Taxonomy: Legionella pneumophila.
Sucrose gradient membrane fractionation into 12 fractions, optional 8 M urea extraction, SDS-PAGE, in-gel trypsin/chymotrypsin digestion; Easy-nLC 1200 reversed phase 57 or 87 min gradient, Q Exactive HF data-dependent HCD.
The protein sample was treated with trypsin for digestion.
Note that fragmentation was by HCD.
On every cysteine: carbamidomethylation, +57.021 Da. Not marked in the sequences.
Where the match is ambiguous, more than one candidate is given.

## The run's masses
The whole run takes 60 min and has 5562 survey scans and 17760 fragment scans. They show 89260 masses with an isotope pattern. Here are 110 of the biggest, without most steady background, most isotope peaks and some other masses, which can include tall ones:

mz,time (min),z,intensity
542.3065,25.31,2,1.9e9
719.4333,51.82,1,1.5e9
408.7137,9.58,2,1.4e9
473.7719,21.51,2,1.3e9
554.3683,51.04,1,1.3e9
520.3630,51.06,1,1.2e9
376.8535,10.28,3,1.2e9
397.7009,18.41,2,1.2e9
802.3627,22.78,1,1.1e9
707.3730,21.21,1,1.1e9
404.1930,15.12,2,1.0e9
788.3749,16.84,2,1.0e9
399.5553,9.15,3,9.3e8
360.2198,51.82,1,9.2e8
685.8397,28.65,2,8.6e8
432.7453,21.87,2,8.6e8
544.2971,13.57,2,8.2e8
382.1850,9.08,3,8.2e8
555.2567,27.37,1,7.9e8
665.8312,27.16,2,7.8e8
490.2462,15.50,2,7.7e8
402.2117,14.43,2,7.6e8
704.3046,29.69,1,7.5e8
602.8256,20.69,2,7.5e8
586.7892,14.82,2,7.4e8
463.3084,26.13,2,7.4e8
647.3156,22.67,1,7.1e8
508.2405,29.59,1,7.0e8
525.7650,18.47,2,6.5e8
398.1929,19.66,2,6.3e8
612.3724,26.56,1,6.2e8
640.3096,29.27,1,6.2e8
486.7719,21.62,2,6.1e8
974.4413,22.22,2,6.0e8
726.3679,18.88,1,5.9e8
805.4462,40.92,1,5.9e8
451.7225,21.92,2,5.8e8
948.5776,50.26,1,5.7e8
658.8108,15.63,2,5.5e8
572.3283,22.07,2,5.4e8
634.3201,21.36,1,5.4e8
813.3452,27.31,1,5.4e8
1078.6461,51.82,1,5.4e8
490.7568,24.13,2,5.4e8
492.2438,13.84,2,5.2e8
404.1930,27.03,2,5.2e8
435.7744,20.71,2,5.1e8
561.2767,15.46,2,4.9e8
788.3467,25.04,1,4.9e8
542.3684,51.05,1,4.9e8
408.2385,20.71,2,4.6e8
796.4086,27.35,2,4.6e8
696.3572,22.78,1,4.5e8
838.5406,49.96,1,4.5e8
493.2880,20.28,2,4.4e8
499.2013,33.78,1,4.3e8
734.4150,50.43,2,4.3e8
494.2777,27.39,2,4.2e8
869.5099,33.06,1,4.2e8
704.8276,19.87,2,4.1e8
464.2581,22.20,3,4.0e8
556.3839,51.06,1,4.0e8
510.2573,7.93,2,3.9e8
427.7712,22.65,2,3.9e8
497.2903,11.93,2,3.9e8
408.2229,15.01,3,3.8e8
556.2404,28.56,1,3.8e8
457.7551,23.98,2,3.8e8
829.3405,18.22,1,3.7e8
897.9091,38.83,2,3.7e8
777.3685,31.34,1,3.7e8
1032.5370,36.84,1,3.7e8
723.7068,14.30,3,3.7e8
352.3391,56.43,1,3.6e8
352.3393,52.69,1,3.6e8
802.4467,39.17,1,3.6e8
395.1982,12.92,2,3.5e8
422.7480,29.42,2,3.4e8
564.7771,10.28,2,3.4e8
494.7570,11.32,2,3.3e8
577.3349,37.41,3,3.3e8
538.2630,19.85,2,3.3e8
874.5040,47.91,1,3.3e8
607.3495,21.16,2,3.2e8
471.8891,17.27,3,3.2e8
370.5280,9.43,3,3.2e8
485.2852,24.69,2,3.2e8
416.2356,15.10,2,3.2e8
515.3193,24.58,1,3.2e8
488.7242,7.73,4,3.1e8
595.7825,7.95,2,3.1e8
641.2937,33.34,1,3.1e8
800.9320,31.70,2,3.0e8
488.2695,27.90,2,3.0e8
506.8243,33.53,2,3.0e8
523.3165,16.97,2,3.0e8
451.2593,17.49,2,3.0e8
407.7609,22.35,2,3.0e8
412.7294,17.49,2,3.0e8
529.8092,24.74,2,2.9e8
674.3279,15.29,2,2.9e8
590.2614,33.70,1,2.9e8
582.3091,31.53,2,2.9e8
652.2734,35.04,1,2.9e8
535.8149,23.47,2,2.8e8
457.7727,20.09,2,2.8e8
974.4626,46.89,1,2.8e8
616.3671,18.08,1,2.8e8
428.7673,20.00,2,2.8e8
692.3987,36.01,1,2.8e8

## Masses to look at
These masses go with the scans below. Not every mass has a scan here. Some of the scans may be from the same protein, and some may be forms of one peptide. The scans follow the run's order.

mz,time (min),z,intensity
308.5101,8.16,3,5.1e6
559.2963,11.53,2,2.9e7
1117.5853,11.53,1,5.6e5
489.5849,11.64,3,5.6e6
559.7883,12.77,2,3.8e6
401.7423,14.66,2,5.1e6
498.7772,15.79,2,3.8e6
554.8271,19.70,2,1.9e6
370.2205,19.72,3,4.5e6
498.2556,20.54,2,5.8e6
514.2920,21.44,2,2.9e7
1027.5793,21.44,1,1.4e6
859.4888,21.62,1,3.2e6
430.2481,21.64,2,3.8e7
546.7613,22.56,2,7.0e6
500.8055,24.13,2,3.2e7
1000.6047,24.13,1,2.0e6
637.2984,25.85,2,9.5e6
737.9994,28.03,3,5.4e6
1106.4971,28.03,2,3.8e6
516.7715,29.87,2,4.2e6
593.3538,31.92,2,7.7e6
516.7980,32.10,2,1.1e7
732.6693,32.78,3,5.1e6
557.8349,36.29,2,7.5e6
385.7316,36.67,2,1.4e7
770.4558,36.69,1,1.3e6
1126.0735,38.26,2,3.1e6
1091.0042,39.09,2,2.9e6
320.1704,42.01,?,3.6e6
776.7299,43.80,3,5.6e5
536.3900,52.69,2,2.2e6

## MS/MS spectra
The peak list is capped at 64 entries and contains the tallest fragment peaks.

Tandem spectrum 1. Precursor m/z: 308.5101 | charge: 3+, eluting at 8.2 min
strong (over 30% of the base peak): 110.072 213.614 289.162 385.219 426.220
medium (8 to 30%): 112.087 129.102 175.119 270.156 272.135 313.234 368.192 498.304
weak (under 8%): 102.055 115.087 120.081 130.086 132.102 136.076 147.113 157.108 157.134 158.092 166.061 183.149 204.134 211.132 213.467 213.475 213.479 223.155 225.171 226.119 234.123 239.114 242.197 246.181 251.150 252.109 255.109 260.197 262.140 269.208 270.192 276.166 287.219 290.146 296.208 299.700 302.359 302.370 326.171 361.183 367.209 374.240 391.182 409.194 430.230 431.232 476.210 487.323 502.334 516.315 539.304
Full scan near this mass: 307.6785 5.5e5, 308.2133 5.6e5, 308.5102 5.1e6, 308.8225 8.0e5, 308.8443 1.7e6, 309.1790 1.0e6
Labelled peaks:
- b3, 385.219
- Imm-H, 110.072
- y3^2, 213.614
- y2, 289.162
- y3, 426.220
- y1, 175.119
- y4^2, 270.156
- b4, 498.304
- y2-NH3, 272.135
- b3-NH3, 368.192
- Imm-R-NH3, 112.087
- b2, 270.192
- y1-H2O, 157.108
- IH internal, 251.150
- y3-NH3, 409.194
- b3-H2O, 367.209
- a2, 242.197
- IH-CO internal, 223.155
- HN internal, 252.109
- y4, 539.304
- y1-NH3, 158.092
Match: RLDIHNR 99%

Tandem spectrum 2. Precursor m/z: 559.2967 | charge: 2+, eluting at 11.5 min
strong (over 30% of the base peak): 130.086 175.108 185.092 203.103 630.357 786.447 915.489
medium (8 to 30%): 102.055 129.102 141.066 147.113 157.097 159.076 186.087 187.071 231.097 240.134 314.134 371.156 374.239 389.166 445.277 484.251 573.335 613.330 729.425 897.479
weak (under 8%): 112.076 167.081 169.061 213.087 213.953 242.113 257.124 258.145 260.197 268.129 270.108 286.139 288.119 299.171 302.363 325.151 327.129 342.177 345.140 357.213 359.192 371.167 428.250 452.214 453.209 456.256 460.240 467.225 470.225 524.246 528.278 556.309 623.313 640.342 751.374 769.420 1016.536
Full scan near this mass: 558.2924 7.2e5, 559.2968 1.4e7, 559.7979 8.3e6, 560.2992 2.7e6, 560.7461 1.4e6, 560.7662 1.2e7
Labelled peaks:
- y6, 630.357
- y8, 786.447
- a2, 175.108
- y9, 915.489
- b2-H2O, 185.092
- b2, 203.103
- y1-NH3, 130.086
- GV internal, 157.097
- y4, 445.277
- y7, 729.425
- b3-H2O, 314.134
- y9-H2O, 897.479
- y1, 147.113
- y3, 374.239
- y1-H2O, 129.102
- Imm-E, 102.055
- TE internal, 231.097
- GQ internal, 186.087
- y5, 573.335
- b4-H2O, 371.156
- b4, 389.166
- EG-CO internal, 159.076
- y6-NH3, 613.330
- EG internal, 187.071
- TEG-H2O internal, 270.108
- TEG internal, 288.119
- y2, 260.197
- EGV-H2O internal, 268.129
- TE-H2O internal, 213.087
- y3-NH3, 357.213
- EGV internal, 286.139
- EG-H2O internal, 169.061
- GQA internal, 257.124
- GQAN internal, 371.167
- y5-NH3, 556.309
- y8-NH3, 769.420
- y10, 1016.536
- y4-NH3, 428.250
- GVGQ internal, 342.177
- b5-H2O, 470.225
- ANI internal, 299.171
Match: TTEGVGQANIK 99%

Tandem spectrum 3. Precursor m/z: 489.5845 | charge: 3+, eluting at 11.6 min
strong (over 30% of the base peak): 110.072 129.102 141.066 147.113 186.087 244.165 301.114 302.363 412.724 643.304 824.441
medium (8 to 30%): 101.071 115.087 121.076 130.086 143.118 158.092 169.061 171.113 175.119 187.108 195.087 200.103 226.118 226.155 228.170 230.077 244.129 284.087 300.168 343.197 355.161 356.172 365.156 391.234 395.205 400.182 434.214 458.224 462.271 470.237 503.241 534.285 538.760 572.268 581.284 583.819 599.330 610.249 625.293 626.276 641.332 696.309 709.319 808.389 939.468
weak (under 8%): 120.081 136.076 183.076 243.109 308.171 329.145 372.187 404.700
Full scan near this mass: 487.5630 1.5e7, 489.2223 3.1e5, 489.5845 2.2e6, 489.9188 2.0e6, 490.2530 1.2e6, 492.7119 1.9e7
Labelled peaks:
- y1-H2O, 129.102
- y2, 244.165
- Imm-H, 110.072
- y7^2, 412.724
- b6, 643.304
- y7, 824.441
- b3, 301.114
- y1, 147.113
- b2, 186.087
- y5, 599.330
- PQ internal, 226.118
- b2-NH3, 169.061
- y2-H2O, 226.155
- y9^2, 534.285
- PQHAF internal, 581.284
- y8, 939.468
- y3, 391.234
- y10^2, 583.819
- y4, 462.271
- KD internal, 244.129
- HAF internal, 356.172
- ND internal, 230.077
- y11^2, 641.332
- y1-NH3, 130.086
- y5^2, 300.168
- b6-NH3, 626.276
- DVK internal, 343.197
- DVKD internal, 458.224
- Imm-Q, 101.071
- a2, 158.092
- b10^2, 538.760
- b4, 400.182
- PQHA internal, 434.214
- b6-H2O, 625.293
- b3-NH3, 284.087
- b9^2, 503.241
- y8^2, 470.237
- VK internal, 228.170
- NDV internal, 329.145
- Imm-F, 120.081
- a4, 372.187
Match: ANDVKDPQHAFPK 99%

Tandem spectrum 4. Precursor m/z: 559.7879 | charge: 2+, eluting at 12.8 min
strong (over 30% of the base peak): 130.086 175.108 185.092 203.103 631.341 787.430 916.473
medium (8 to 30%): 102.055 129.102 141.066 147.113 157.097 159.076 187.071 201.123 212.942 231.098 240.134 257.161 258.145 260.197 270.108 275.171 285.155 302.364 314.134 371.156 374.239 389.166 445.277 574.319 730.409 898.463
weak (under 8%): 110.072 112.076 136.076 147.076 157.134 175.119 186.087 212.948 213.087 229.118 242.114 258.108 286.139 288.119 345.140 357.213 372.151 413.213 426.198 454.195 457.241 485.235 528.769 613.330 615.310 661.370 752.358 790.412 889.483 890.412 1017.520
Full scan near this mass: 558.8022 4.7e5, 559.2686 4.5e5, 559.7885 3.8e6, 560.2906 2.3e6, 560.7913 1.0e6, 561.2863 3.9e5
Against scan 2, the neutral mass is about 0.98 Da heavier. Recurring here: scan 2's b2, b4, y1, y2, y3 and y4. Moved by the same mass: scan 2's y5 to 574.319, y6 to 631.341, y7 to 730.409, y8 to 787.430, y9 to 916.473.
Labelled peaks:
- y6, 631.341
- a2, 175.108
- y8, 787.430
- b2, 203.103
- b2-H2O, 185.092
- y9, 916.473
- y1-NH3, 130.086
- GV internal, 157.097
- y1-H2O, 129.102
- y4, 445.277
- y1, 147.113
- EG internal, 187.071
- b3-H2O, 314.134
- y9-H2O, 898.463
- y7, 730.409
- EG-CO internal, 159.076
- y3, 374.239
- TE internal, 231.098
- Imm-E, 102.055
- b4-H2O, 371.156
- y5, 574.319
- b4, 389.166
- y2, 260.197
- TEG-H2O internal, 270.108
- AN internal, 186.087
- EGV internal, 286.139
- GQ[Deamidated]AN internal, 372.151
- y3-NH3, 357.213
- y10, 1017.520
- GQ[Deamidated]A internal, 258.108
- TEG internal, 288.119
- TE-H2O internal, 213.087
Match: TTEGVGQ[Deamidated]ANIK 99%

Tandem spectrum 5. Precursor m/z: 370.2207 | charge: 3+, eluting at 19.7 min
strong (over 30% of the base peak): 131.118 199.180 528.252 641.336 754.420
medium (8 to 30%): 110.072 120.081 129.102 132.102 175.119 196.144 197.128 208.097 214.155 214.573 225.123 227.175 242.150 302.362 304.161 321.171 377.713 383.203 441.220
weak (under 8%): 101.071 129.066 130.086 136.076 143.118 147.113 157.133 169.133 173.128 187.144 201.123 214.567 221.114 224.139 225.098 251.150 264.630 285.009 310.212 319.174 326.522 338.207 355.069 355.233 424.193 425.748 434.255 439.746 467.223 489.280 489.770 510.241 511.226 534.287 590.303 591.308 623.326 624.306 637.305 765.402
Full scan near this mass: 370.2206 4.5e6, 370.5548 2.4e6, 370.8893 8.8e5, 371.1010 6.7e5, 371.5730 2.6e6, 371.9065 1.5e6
Labelled peaks:
- y5, 641.336
- y4, 528.252
- II-CO internal, 199.180
- y6, 754.420
- b2, 242.150
- II internal, 227.175
- y1, 175.119
- a2, 214.155
- b2-NH3, 225.123
- y3, 441.220
- y5^2, 321.171
- Imm-H, 110.072
- y6^2, 377.713
- y2, 304.161
- b2-H2O, 224.139
- y3^2, 221.114
- y8-NH3^2, 489.770
- b3-NH3, 338.207
- b3, 355.233
- y4^2, 264.630
- y5-H2O, 623.326
- y4-H2O, 510.241
- y8-H2O^2, 489.280
- SH internal, 225.098
- y5-NH3, 624.306
- y4-NH3, 511.226
- IS internal, 201.123
- IS-CO internal, 173.128
- Imm-Q, 101.071
- y7^2, 434.255
- y3-NH3, 424.193
- ISHE internal, 467.223
Match: LQIIISHER 99%

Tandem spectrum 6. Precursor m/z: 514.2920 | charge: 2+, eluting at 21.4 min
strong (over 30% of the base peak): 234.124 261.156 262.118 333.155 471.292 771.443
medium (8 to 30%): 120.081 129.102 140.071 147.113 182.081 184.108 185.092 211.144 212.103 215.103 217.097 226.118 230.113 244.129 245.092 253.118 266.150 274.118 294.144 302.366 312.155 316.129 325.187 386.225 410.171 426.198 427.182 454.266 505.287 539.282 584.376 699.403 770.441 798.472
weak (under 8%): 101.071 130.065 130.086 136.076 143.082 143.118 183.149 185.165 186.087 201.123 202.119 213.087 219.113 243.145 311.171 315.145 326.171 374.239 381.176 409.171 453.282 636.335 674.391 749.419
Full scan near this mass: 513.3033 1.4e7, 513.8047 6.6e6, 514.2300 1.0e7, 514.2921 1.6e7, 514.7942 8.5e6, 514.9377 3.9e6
Labelled peaks:
- y4, 471.292
- y2, 261.156
- b4-NH3, 427.182
- b4-H2O, 426.198
- b5-H2O, 539.282
- y6, 699.403
- y1-H2O, 129.102
- y5, 584.376
- precursor-H2O^2, 505.287
- y1, 147.113
- b2-H2O, 212.103
- y7, 798.472
- PLN internal, 325.187
- VD internal, 215.103
- y2-NH3, 244.129
- IP internal, 211.144
- y4-NH3, 454.266
- b2, 230.113
- b3-NH3, 312.155
- y1-NH3, 130.086
- IP-CO internal, 183.149
- b7-H2O, 749.419
- TV internal, 201.123
- a2, 202.119
- y3, 374.239
- a1, 101.071
- b2-NH3, 213.087
- DIP internal, 326.171
- b3-H2O, 311.171
- y4-H2O, 453.282
- y2-H2O, 243.145
- b6-H2O, 636.335
Match: QTVDIPLNK 99%

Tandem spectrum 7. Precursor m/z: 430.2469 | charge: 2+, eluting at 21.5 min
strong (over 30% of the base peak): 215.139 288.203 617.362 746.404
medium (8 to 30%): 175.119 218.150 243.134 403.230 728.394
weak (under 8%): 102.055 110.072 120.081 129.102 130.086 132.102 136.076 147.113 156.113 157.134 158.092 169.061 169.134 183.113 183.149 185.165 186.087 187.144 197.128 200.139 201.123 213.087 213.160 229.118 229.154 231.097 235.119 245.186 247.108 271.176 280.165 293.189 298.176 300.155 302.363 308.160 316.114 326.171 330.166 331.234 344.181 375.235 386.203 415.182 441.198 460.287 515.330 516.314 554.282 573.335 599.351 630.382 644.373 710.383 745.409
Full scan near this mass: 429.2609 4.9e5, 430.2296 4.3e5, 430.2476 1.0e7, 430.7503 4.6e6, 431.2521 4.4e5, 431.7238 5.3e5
Labelled peaks:
- y2, 288.203
- y5, 617.362
- a2, 215.139
- y6, 746.404
- b2, 243.134
- y6-H2O, 728.394
- y1, 175.119
- y3, 403.230
- y4, 516.314
- ID internal, 229.118
- ID-CO internal, 201.123
- Imm-E, 102.055
- TID internal, 330.166
- y2-NH3, 271.176
- b3, 344.181
- b3-H2O, 326.171
- y3-NH3, 386.203
- y1-NH3, 158.092
- ET internal, 231.097
- ET-H2O internal, 213.087
- y5-H2O, 599.351
- b5-H2O, 554.282
Match: IETIDIR 99%

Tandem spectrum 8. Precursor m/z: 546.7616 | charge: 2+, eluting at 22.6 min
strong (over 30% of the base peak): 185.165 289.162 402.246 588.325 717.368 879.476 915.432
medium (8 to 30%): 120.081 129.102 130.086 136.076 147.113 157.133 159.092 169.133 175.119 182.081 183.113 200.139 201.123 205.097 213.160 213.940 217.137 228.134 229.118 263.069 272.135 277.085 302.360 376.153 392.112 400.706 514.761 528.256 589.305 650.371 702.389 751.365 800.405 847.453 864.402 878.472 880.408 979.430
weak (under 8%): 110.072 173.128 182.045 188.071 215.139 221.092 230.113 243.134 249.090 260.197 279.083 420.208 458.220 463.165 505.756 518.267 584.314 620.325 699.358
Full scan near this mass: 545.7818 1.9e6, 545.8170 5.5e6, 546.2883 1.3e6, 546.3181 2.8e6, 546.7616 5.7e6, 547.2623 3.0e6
Labelled peaks:
- y4, 588.325
- y5, 717.368
- y3, 402.246
- y7-CH4SO, 915.432
- y2, 289.162
- y6-CH4SO, 800.405
- a2, 201.123
- y6, 864.402
- y7, 979.430
- y1, 175.119
- b2, 229.118
- DM[Oxidation]E internal, 392.112
- b3, 376.153
- Imm-W, 159.092
- precursor-CH4SO^2, 514.761
- y2-NH3, 272.135
- y5-H2O, 699.358
- M[Oxidation]EW internal, 463.165
Match: LDM[Oxidation]EWINR 99%

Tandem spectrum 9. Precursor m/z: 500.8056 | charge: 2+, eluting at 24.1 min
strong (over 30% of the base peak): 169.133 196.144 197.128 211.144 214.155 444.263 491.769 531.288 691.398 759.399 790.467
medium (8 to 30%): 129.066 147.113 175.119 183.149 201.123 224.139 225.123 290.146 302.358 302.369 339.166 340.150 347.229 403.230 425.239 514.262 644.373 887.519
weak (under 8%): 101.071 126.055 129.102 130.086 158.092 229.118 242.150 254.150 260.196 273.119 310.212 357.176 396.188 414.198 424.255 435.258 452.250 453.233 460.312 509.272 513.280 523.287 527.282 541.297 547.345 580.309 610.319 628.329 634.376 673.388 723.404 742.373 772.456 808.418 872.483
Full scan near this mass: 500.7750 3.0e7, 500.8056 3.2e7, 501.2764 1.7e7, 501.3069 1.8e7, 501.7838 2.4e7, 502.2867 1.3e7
Labelled peaks:
- y7, 691.398
- y8, 790.467
- y9^2, 444.263
- b2, 211.144
- a2, 183.149
- y9, 887.519
- y1, 147.113
- y3, 347.229
- y1-H2O, 129.102
- y1-NH3, 130.086
- y6, 634.376
- PVG internal, 254.150
- y2, 260.196
- b8-H2O, 723.404
- y5, 547.345
- b3, 310.212
- y9-H2O^2, 435.258
- y7-H2O, 673.388
- y4, 460.312
- b6-H2O, 523.287
- b6, 541.297
- y8-H2O, 772.456
Match: LPVGSSISIK 99%
Likely also present: QIDIQLDR (2+, m/z 500.77): y1 175.119, b2 242.150, y2 290.146, b3 357.176, y3 403.230, y4 531.288, y5 644.373, y6 759.399, y7 872.483

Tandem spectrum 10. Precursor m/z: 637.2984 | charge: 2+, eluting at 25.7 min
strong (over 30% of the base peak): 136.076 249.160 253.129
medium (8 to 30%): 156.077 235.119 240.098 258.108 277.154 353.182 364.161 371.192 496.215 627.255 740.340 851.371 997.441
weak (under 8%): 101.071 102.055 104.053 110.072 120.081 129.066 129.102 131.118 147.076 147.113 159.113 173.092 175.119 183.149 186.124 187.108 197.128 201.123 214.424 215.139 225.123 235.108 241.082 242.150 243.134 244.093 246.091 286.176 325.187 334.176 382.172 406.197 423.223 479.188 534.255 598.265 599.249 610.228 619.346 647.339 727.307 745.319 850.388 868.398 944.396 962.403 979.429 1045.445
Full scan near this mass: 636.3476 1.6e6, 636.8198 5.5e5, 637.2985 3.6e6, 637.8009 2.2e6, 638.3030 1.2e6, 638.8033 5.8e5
Labelled peaks:
- a2, 249.160
- Imm-Y, 136.076
- y2, 253.129
- b2, 277.154
- y5, 627.255
- y8, 997.441
- y6, 740.340
- y2-H2O, 235.119
- y1, 156.077
- y4, 496.215
- EQ-H2O internal, 240.098
- IEQ-H2O internal, 353.182
- y3-H2O, 364.161
- EQ internal, 258.108
- y7-NH3, 851.371
- IEQ internal, 371.192
- y8-H2O, 979.429
- IE-CO internal, 215.139
- Imm-H, 110.072
- b3, 406.197
- y3, 382.172
- y7, 868.398
- IE internal, 243.134
- Imm-E, 102.055
- b4, 534.255
- QL internal, 242.150
- y7-H2O, 850.388
- Imm-Q, 101.071
- Imm-M, 104.053
- y5-NH3, 610.228
- y4-NH3, 479.188
- a5, 619.346
- NE internal, 244.093
- MN internal, 246.091
- b5, 647.339
- IE-H2O internal, 225.123
Match: YIEQLMNEPH 99%

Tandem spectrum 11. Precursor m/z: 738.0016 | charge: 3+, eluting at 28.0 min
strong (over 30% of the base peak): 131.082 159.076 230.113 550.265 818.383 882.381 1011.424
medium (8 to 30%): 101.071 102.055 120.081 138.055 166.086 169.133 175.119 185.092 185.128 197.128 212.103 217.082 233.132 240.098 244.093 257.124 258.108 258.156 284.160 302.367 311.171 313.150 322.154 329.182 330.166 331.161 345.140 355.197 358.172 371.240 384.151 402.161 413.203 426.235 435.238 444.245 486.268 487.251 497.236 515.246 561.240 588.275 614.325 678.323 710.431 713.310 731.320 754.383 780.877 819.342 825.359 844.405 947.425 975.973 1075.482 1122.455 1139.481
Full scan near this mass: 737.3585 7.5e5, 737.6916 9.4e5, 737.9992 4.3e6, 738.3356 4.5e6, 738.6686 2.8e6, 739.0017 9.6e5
Labelled peaks:
- b2, 159.076
- a2, 131.082
- y7, 882.381
- b3, 230.113
- y7-CH4SO, 818.383
- y8, 1011.424
- y4, 550.265
- y5, 678.323
- y1, 175.119
- y2, 322.154
- y8-CH4SO, 947.425
- Imm-Q, 101.071
- y3, 435.238
- b5-H2O, 384.151
- y9, 1139.481
- b4, 345.140
- b6-H2O, 497.236
- b6, 515.246
- SE internal, 217.082
- y9-CH4SO, 1075.482
- a6, 487.251
- b8-H2O, 713.310
- y5-CH4SO, 614.325
- b8, 731.320
- QE-H2O internal, 240.098
- QE internal, 258.108
- y9-H2O^2, 561.240
- y9-NH3, 1122.455
- LSE internal, 330.166
- b9, 844.405
- y3-CH4SO, 371.240
- b3-H2O, 212.103
- QD internal, 244.093
- QQ internal, 257.124
- TQQ internal, 358.172
- y6, 825.359
- y4-CH4SO, 486.268
- b5, 402.161
- Imm-E, 102.055
- y2-CH4SO, 258.156
Match: SAADGLSELTQQEGM[Oxidation]QDIM[Oxidation]R 99%

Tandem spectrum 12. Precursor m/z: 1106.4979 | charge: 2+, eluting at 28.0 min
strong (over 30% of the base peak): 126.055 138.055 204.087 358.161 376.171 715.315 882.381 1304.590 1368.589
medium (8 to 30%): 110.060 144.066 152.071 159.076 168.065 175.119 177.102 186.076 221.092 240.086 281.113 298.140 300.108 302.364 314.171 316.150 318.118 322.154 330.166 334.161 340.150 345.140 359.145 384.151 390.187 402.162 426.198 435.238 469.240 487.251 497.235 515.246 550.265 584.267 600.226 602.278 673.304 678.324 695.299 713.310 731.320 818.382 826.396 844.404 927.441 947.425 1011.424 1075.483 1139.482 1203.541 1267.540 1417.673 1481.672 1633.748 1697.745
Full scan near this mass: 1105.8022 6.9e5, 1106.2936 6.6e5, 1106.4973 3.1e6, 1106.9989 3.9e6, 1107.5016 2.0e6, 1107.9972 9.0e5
Same neutral mass as scan 11, at another charge and at about the same time. Shared peaks include that scan's y1, y2, y3, y4, y5, y7, y8 and y9.
Labelled peaks:
- y7, 882.381
- y11, 1368.589
- y11-CH4SO, 1304.590
- y7-CH4SO, 818.382
- y8, 1011.424
- b5-H2O, 384.151
- b6-H2O, 497.235
- y3, 435.238
- y9, 1139.482
- a6, 487.251
- y1, 175.119
- y2, 322.154
- b6, 515.246
- y9-CH4SO, 1075.483
- y4, 550.265
- y10, 1267.540
- y8-CH4SO, 947.425
- b8-H2O, 713.310
- b2, 159.076
- y12, 1481.672
- y14, 1697.745
- b5, 402.162
- y5, 678.324
- y10-CH4SO, 1203.541
- y12-CH4SO, 1417.673
- b8, 731.320
- y14-CH4SO, 1633.748
- b4, 345.140
- b9, 844.404
- b9-H2O, 826.396
- b10-H2O, 927.441
- LSE internal, 330.166
- b7, 602.278
- b7-H2O, 584.267
Match: SAADGLSELTQQEGM[Oxidation]QDIM[Oxidation]R 99%

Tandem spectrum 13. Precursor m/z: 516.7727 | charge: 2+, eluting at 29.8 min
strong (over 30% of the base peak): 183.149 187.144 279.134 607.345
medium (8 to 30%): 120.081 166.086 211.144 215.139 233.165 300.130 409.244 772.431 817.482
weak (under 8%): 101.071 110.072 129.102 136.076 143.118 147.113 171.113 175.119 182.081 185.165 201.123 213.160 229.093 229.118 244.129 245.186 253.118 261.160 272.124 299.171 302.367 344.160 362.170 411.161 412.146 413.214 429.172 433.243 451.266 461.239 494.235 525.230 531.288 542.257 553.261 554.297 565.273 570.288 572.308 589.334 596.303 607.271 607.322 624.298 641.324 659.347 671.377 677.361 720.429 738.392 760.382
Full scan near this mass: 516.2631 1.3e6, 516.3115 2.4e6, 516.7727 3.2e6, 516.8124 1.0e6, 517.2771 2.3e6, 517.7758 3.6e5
Labelled peaks: nothing assigned
Match: unidentified

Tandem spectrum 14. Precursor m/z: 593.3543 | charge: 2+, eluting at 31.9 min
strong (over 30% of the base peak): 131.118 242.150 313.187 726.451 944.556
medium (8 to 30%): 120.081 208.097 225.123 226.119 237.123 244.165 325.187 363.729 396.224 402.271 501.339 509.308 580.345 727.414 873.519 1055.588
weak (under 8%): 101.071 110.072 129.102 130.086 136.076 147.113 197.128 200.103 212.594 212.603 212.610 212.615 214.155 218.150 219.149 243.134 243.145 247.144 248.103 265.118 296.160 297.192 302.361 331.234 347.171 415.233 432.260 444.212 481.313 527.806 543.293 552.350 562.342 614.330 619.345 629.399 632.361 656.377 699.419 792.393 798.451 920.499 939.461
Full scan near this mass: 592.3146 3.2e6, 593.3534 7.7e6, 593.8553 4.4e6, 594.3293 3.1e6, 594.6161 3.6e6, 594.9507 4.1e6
Labelled peaks:
- b2, 242.150
- y7, 726.451
- y9, 944.556
- b3, 313.187
- b2-NH3, 225.123
- y8, 873.519
- Imm-F, 120.081
- PQVA internal, 396.224
- PQ internal, 226.119
- PQV internal, 325.187
- y4, 402.271
- PQVAL internal, 509.308
- y7^2, 363.729
- PQVALA internal, 580.345
- y5, 501.339
- y10-NH3, 1055.588
- y1, 147.113
- y3, 331.234
- y2, 218.150
- y1-H2O, 129.102
- a2, 214.155
- b3-NH3, 296.160
- QAF internal, 347.171
- Imm-Q, 101.071
- QA internal, 200.103
- y6, 629.399
- y1-NH3, 130.086
Match: LQAFPQVALAK 99%

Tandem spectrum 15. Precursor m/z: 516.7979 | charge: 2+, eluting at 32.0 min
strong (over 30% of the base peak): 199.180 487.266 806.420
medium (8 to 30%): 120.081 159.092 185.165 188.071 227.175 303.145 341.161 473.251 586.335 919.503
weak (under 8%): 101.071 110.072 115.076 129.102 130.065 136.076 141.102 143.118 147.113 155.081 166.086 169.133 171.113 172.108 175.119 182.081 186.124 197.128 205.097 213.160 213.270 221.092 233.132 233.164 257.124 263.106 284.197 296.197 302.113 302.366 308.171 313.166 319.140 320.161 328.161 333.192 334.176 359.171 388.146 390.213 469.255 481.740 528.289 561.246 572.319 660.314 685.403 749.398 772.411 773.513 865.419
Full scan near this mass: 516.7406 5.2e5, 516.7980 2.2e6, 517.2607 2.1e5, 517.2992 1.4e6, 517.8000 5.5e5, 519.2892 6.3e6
Labelled peaks:
- y4, 487.266
- a2, 199.180
- y7, 806.420
- b2, 227.175
- Imm-W, 159.092
- y8, 919.503
- y5, 586.335
- PGW internal, 341.161
- y2, 333.192
- Imm-Y, 136.076
- GY internal, 221.092
- y1-H2O, 129.102
- y4-H2O, 469.255
- VP-CO internal, 169.133
- b3, 284.197
- IGY internal, 334.176
- VP internal, 197.128
- IG internal, 171.113
- GYV internal, 320.161
- y3, 390.213
- PG internal, 155.081
- y1, 147.113
- y6, 749.398
- IG-CO internal, 143.118
Match: IIGYVPGWK 99%

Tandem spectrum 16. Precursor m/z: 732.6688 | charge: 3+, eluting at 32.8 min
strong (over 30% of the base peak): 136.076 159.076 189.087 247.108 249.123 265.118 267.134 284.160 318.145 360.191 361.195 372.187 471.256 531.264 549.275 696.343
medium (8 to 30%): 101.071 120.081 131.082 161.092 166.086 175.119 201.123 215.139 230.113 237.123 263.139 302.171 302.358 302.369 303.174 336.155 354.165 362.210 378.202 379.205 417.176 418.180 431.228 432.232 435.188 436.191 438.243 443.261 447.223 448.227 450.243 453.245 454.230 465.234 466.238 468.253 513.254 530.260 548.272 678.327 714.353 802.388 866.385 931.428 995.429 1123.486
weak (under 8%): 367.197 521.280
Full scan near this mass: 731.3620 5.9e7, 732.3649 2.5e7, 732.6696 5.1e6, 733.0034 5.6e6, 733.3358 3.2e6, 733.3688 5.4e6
Relative to scan 12, this peptide measures about 16.00 Da lighter. Recurring here: scan 12's b2, y1 and y5. Moved by the same mass: scan 12's y7 to 866.385, y8 to 995.429, y9 to 1123.486.
Labelled peaks:
- b2, 159.076
- y7, 866.385
- a2, 131.082
- b3, 230.113
- y8, 995.429
- y7-CH4SO, 802.388
- Imm-Q, 101.071
- y1, 175.119
- y5, 678.327
- y8-CH4SO, 931.428
- y9, 1123.486
Match: SAADGLSELTQQEGMQDIM[Oxidation]R 75%; else SAADGLSELTQQEGM[Oxidation]QDIMR 15%
The fragments leave the site open.

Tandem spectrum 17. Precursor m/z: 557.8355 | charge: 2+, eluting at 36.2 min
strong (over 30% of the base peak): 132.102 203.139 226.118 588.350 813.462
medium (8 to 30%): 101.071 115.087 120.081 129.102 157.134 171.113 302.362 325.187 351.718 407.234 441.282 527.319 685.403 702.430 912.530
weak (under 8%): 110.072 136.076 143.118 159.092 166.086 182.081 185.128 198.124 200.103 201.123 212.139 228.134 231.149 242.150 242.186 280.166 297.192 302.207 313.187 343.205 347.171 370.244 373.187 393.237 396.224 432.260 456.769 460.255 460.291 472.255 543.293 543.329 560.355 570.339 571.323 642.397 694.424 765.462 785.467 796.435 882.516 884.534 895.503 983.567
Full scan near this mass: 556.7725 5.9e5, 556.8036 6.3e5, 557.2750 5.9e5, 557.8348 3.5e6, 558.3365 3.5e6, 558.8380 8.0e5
Labelled peaks:
- b7, 813.462
- b5, 588.350
- PQ internal, 226.118
- y2, 203.139
- y1, 132.102
- b8, 912.530
- PQV internal, 325.187
- VA internal, 171.113
- b7^2, 407.234
- Imm-F, 120.081
- Imm-Q, 101.071
- b6, 685.403
- y5, 527.319
- b4, 441.282
- b3, 370.244
- PQVA internal, 396.224
- QAF internal, 347.171
- VA-CO internal, 143.118
- b7-NH3, 796.435
- b9, 983.567
- a7, 785.467
- a5, 560.355
- PQ-CO internal, 198.124
- b5-NH3, 571.323
- a8, 884.534
- b6^2, 343.205
- b8^2, 456.769
- b8-NH3, 895.503
- FPQ internal, 373.187
- LQAF internal, 460.255
- QA internal, 200.103
- b5-H2O, 570.339
- y2-H2O, 185.128
- LQA internal, 313.187
- FPQV internal, 472.255
- b2, 242.186
- y3, 302.207
- QV internal, 228.134
- LQ internal, 242.150
Match: KLQAFPQVAL 99%

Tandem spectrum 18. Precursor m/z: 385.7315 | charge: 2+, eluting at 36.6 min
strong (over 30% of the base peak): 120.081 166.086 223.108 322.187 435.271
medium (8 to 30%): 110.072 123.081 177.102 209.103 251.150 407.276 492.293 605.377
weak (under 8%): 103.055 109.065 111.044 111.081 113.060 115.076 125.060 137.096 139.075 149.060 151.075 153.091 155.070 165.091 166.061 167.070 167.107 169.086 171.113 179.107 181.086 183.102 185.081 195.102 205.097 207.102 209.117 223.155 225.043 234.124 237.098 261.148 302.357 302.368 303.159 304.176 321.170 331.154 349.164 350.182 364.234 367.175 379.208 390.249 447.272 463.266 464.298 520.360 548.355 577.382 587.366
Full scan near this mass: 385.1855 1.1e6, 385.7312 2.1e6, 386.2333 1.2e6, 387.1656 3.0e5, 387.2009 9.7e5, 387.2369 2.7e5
Labelled peaks:
- Imm-F, 120.081
- y1, 166.086
- b3, 322.187
- y2, 223.108
- b4, 435.271
- b2, 251.150
- b6, 605.377
- a4, 407.276
- Imm-H, 110.072
- HA internal, 209.103
- a6, 577.382
- b5, 548.355
- b3-H2O, 304.176
- a5, 520.360
- a2, 223.155
- LG internal, 171.113
- b6-H2O, 587.366
- y2-H2O, 205.097
Match: LHAILGF 95%

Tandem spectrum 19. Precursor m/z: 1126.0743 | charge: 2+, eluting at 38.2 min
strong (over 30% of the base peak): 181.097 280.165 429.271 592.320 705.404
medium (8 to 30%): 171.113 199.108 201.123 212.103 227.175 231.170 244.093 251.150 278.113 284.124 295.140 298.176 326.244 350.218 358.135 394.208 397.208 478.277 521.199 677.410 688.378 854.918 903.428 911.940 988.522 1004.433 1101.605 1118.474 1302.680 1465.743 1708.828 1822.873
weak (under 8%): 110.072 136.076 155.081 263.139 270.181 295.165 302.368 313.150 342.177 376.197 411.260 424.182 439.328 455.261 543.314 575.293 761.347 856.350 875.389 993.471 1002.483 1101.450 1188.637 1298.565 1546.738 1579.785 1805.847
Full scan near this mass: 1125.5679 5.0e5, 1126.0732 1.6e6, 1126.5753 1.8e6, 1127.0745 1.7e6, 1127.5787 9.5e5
Labelled peaks:
- b6, 705.404
- y4, 429.271
- PT-H2O internal, 181.097
- b5, 592.320
- PTV-H2O internal, 280.165
- PT internal, 199.108
- NPT-H2O internal, 295.140
- b10, 1101.605
- PTV internal, 298.176
- b3, 350.218
- b2, 251.150
- b9, 988.522
- y2, 231.170
- b16, 1822.873
- b6-NH3, 688.378
- PGE internal, 284.124
- PT-CO internal, 171.113
- a6, 677.410
- b13, 1465.743
- NE internal, 244.093
- b4, 478.277
- NEN internal, 358.135
- NY internal, 278.113
- b16-NH3^2, 903.428
- NP internal, 212.103
- LPGE internal, 397.208
- b15, 1708.828
- NYNE internal, 521.199
- LS internal, 201.123
- b16^2, 911.940
- b12, 1302.680
- b15^2, 854.918
- b11, 1188.637
- y4-H2O, 411.260
- y5, 543.314
- Imm-Y, 136.076
- Imm-H, 110.072
- PG internal, 155.081
- NPT internal, 313.150
- VQN internal, 342.177
- VQNL internal, 455.261
- b14, 1579.785
- b16-NH3, 1805.847
- b5-NH3, 575.293
- y14, 1546.738
- b18-NH3^2, 1002.483
Match: IHVQNLPGELSNYNENPTVL 99%

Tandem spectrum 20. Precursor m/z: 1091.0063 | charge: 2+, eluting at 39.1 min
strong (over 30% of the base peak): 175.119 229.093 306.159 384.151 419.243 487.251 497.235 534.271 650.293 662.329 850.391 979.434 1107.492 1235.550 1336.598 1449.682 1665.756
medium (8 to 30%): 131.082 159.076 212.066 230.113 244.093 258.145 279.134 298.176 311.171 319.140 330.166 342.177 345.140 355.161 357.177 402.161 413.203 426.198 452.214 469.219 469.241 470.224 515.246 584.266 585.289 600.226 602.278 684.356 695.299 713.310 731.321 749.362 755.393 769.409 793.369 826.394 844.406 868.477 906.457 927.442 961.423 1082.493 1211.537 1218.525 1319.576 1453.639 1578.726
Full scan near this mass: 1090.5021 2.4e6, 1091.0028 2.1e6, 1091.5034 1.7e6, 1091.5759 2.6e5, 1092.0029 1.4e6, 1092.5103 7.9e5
Labelled peaks:
- y11, 1336.598
- y7, 850.391
- y8, 979.434
- y9, 1107.492
- y10, 1235.550
- y14, 1665.756
- y12, 1449.682
- y1, 175.119
- y4, 534.271
- b5-H2O, 384.151
- y2, 306.159
- y3, 419.243
- y5, 662.329
- b6-H2O, 497.235
- a6, 487.251
- b6, 515.246
- b8-H2O, 713.310
- b2, 159.076
- y13, 1578.726
- y10-NH3, 1218.525
- b5, 402.161
- y6, 793.369
- b4, 345.140
- b8, 731.321
- b7-H2O, 584.266
- b3, 230.113
- QD internal, 244.093
- b9-H2O, 826.394
- b9, 844.406
- b7, 602.278
- b10-H2O, 927.442
- y8-H2O, 961.423
- a2, 131.082
- GLS internal, 258.145
- LSE internal, 330.166
- QDI internal, 357.177
- y11-NH3, 1319.576
Match: SAADGLSELTQQEGMQDIMR via the M+1 peak 99%

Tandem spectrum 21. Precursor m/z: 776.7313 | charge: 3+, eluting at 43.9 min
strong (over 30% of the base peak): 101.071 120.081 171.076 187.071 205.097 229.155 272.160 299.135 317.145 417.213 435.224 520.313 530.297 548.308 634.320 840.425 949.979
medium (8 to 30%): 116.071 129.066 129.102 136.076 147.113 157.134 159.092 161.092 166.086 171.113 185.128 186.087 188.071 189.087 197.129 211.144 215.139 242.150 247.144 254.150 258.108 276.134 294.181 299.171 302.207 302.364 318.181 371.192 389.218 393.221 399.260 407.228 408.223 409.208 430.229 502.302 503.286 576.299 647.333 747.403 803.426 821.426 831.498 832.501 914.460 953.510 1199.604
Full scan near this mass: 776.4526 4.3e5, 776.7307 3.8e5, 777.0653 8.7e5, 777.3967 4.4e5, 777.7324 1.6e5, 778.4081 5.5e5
Labelled peaks:
- Imm-Q, 101.071
- y5, 634.320
- Imm-F, 120.081
- b3-H2O, 299.135
- b3, 317.145
- y17^2, 949.979
- b2-H2O, 171.076
- y1-H2O, 129.102
- y1, 147.113
- y16^2, 914.460
- y10, 1199.604
- AGE internal, 258.108
- b4, 430.229
- y6, 747.403
- a2, 161.092
- y3, 408.223
- b2, 189.087
- IAG internal, 242.150
- y14^2, 821.426
- IAGE internal, 371.192
Match: STQIAGEITDLSLDHLPEFNK 98%

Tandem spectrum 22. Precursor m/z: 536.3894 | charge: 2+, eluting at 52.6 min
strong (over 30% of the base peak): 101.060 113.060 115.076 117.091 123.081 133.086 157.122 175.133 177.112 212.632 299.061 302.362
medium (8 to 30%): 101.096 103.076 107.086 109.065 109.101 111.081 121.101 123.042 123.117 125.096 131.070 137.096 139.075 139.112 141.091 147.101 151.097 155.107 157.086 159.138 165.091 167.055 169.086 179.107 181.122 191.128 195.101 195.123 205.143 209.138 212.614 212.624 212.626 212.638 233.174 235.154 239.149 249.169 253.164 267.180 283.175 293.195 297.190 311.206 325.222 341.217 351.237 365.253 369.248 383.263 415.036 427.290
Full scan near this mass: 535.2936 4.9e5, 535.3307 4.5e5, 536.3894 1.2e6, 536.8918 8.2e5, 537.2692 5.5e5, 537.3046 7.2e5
Labelled peaks: nothing assigned
Match: no reliable match

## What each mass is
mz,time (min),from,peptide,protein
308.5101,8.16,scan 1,RLDIHNR,ftsX
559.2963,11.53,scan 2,TTEGVGQANIK,ftsX
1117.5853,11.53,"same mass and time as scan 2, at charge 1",TTEGVGQANIK,ftsX
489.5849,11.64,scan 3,ANDVKDPQHAFPK,Amino acid permease (A0AAN5PHU7)
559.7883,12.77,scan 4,TTEGVGQ[Deamidated]ANIK,ftsX
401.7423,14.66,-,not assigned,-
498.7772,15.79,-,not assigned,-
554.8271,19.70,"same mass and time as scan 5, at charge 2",LQIIISHER,minE
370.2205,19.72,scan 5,LQIIISHER,minE
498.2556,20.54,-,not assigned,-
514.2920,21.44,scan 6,QTVDIPLNK,PH domain-containing protein (A0A131N0I9)
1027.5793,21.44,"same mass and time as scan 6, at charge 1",QTVDIPLNK,PH domain-containing protein (A0A131N0I9)
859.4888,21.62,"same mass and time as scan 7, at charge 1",IETIDIR,PH domain-containing protein (A0A131N0I9)
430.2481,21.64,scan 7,IETIDIR,PH domain-containing protein (A0A131N0I9)
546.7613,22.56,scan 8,LDM[Oxidation]EWINR,ftsX
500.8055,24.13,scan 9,LPVGSSISIK,chitinase (A0AAN5PK09)
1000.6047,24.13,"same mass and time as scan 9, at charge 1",LPVGSSISIK,chitinase (A0AAN5PK09)
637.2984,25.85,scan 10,YIEQLMNEPH,PH domain-containing protein (A0A131N0I9)
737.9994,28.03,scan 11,SAADGLSELTQQEGM[Oxidation]QDIM[Oxidation]R,ftsX
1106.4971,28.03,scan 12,SAADGLSELTQQEGM[Oxidation]QDIM[Oxidation]R,ftsX
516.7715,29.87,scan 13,not assigned,-
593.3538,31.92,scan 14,LQAFPQVALAK,ftsX
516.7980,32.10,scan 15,IIGYVPGWK,chitinase (A0AAN5PK09)
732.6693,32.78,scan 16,SAADGLSELTQQEGMQDIM[Oxidation]R (site uncertain),ftsX
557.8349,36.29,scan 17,KLQAFPQVAL,ftsX
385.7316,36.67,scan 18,LHAILGF,ftsX
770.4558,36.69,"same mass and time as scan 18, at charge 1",LHAILGF,ftsX
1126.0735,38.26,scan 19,IHVQNLPGELSNYNENPTVL,chitinase (A0AAN5PK09)
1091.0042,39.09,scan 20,SAADGLSELTQQEGMQDIMR via the M+1 peak,ftsX
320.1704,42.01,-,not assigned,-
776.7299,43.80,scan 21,STQIAGEITDLSLDHLPEFNK,Nodulation protein E (A0AAN2UYH0)
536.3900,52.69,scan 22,not assigned,-

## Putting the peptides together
- Scans 1, 2, 4, 8, 11, 12, 14, 16, 17, 18 and 20: 7 peptides of Cell division protein FtsX (ftsX, A0A4Q5N9A1). These scans cover residues 89-119, 150-176 and 201-207 of its 309 residues.
- Scans 6, 7 and 10: 3 peptides of PH domain-containing protein (JBJ86_00490, A0A131N0I9). These scans cover residues 85-100 and 137-146 of its 146 residues.
- Scans 9, 15 and 19: 3 peptides of chitinase (JBJ86_13710, A0AAN5PK09). These scans cover residues 126-135, 259-278 and 447-455 of its 783 residues.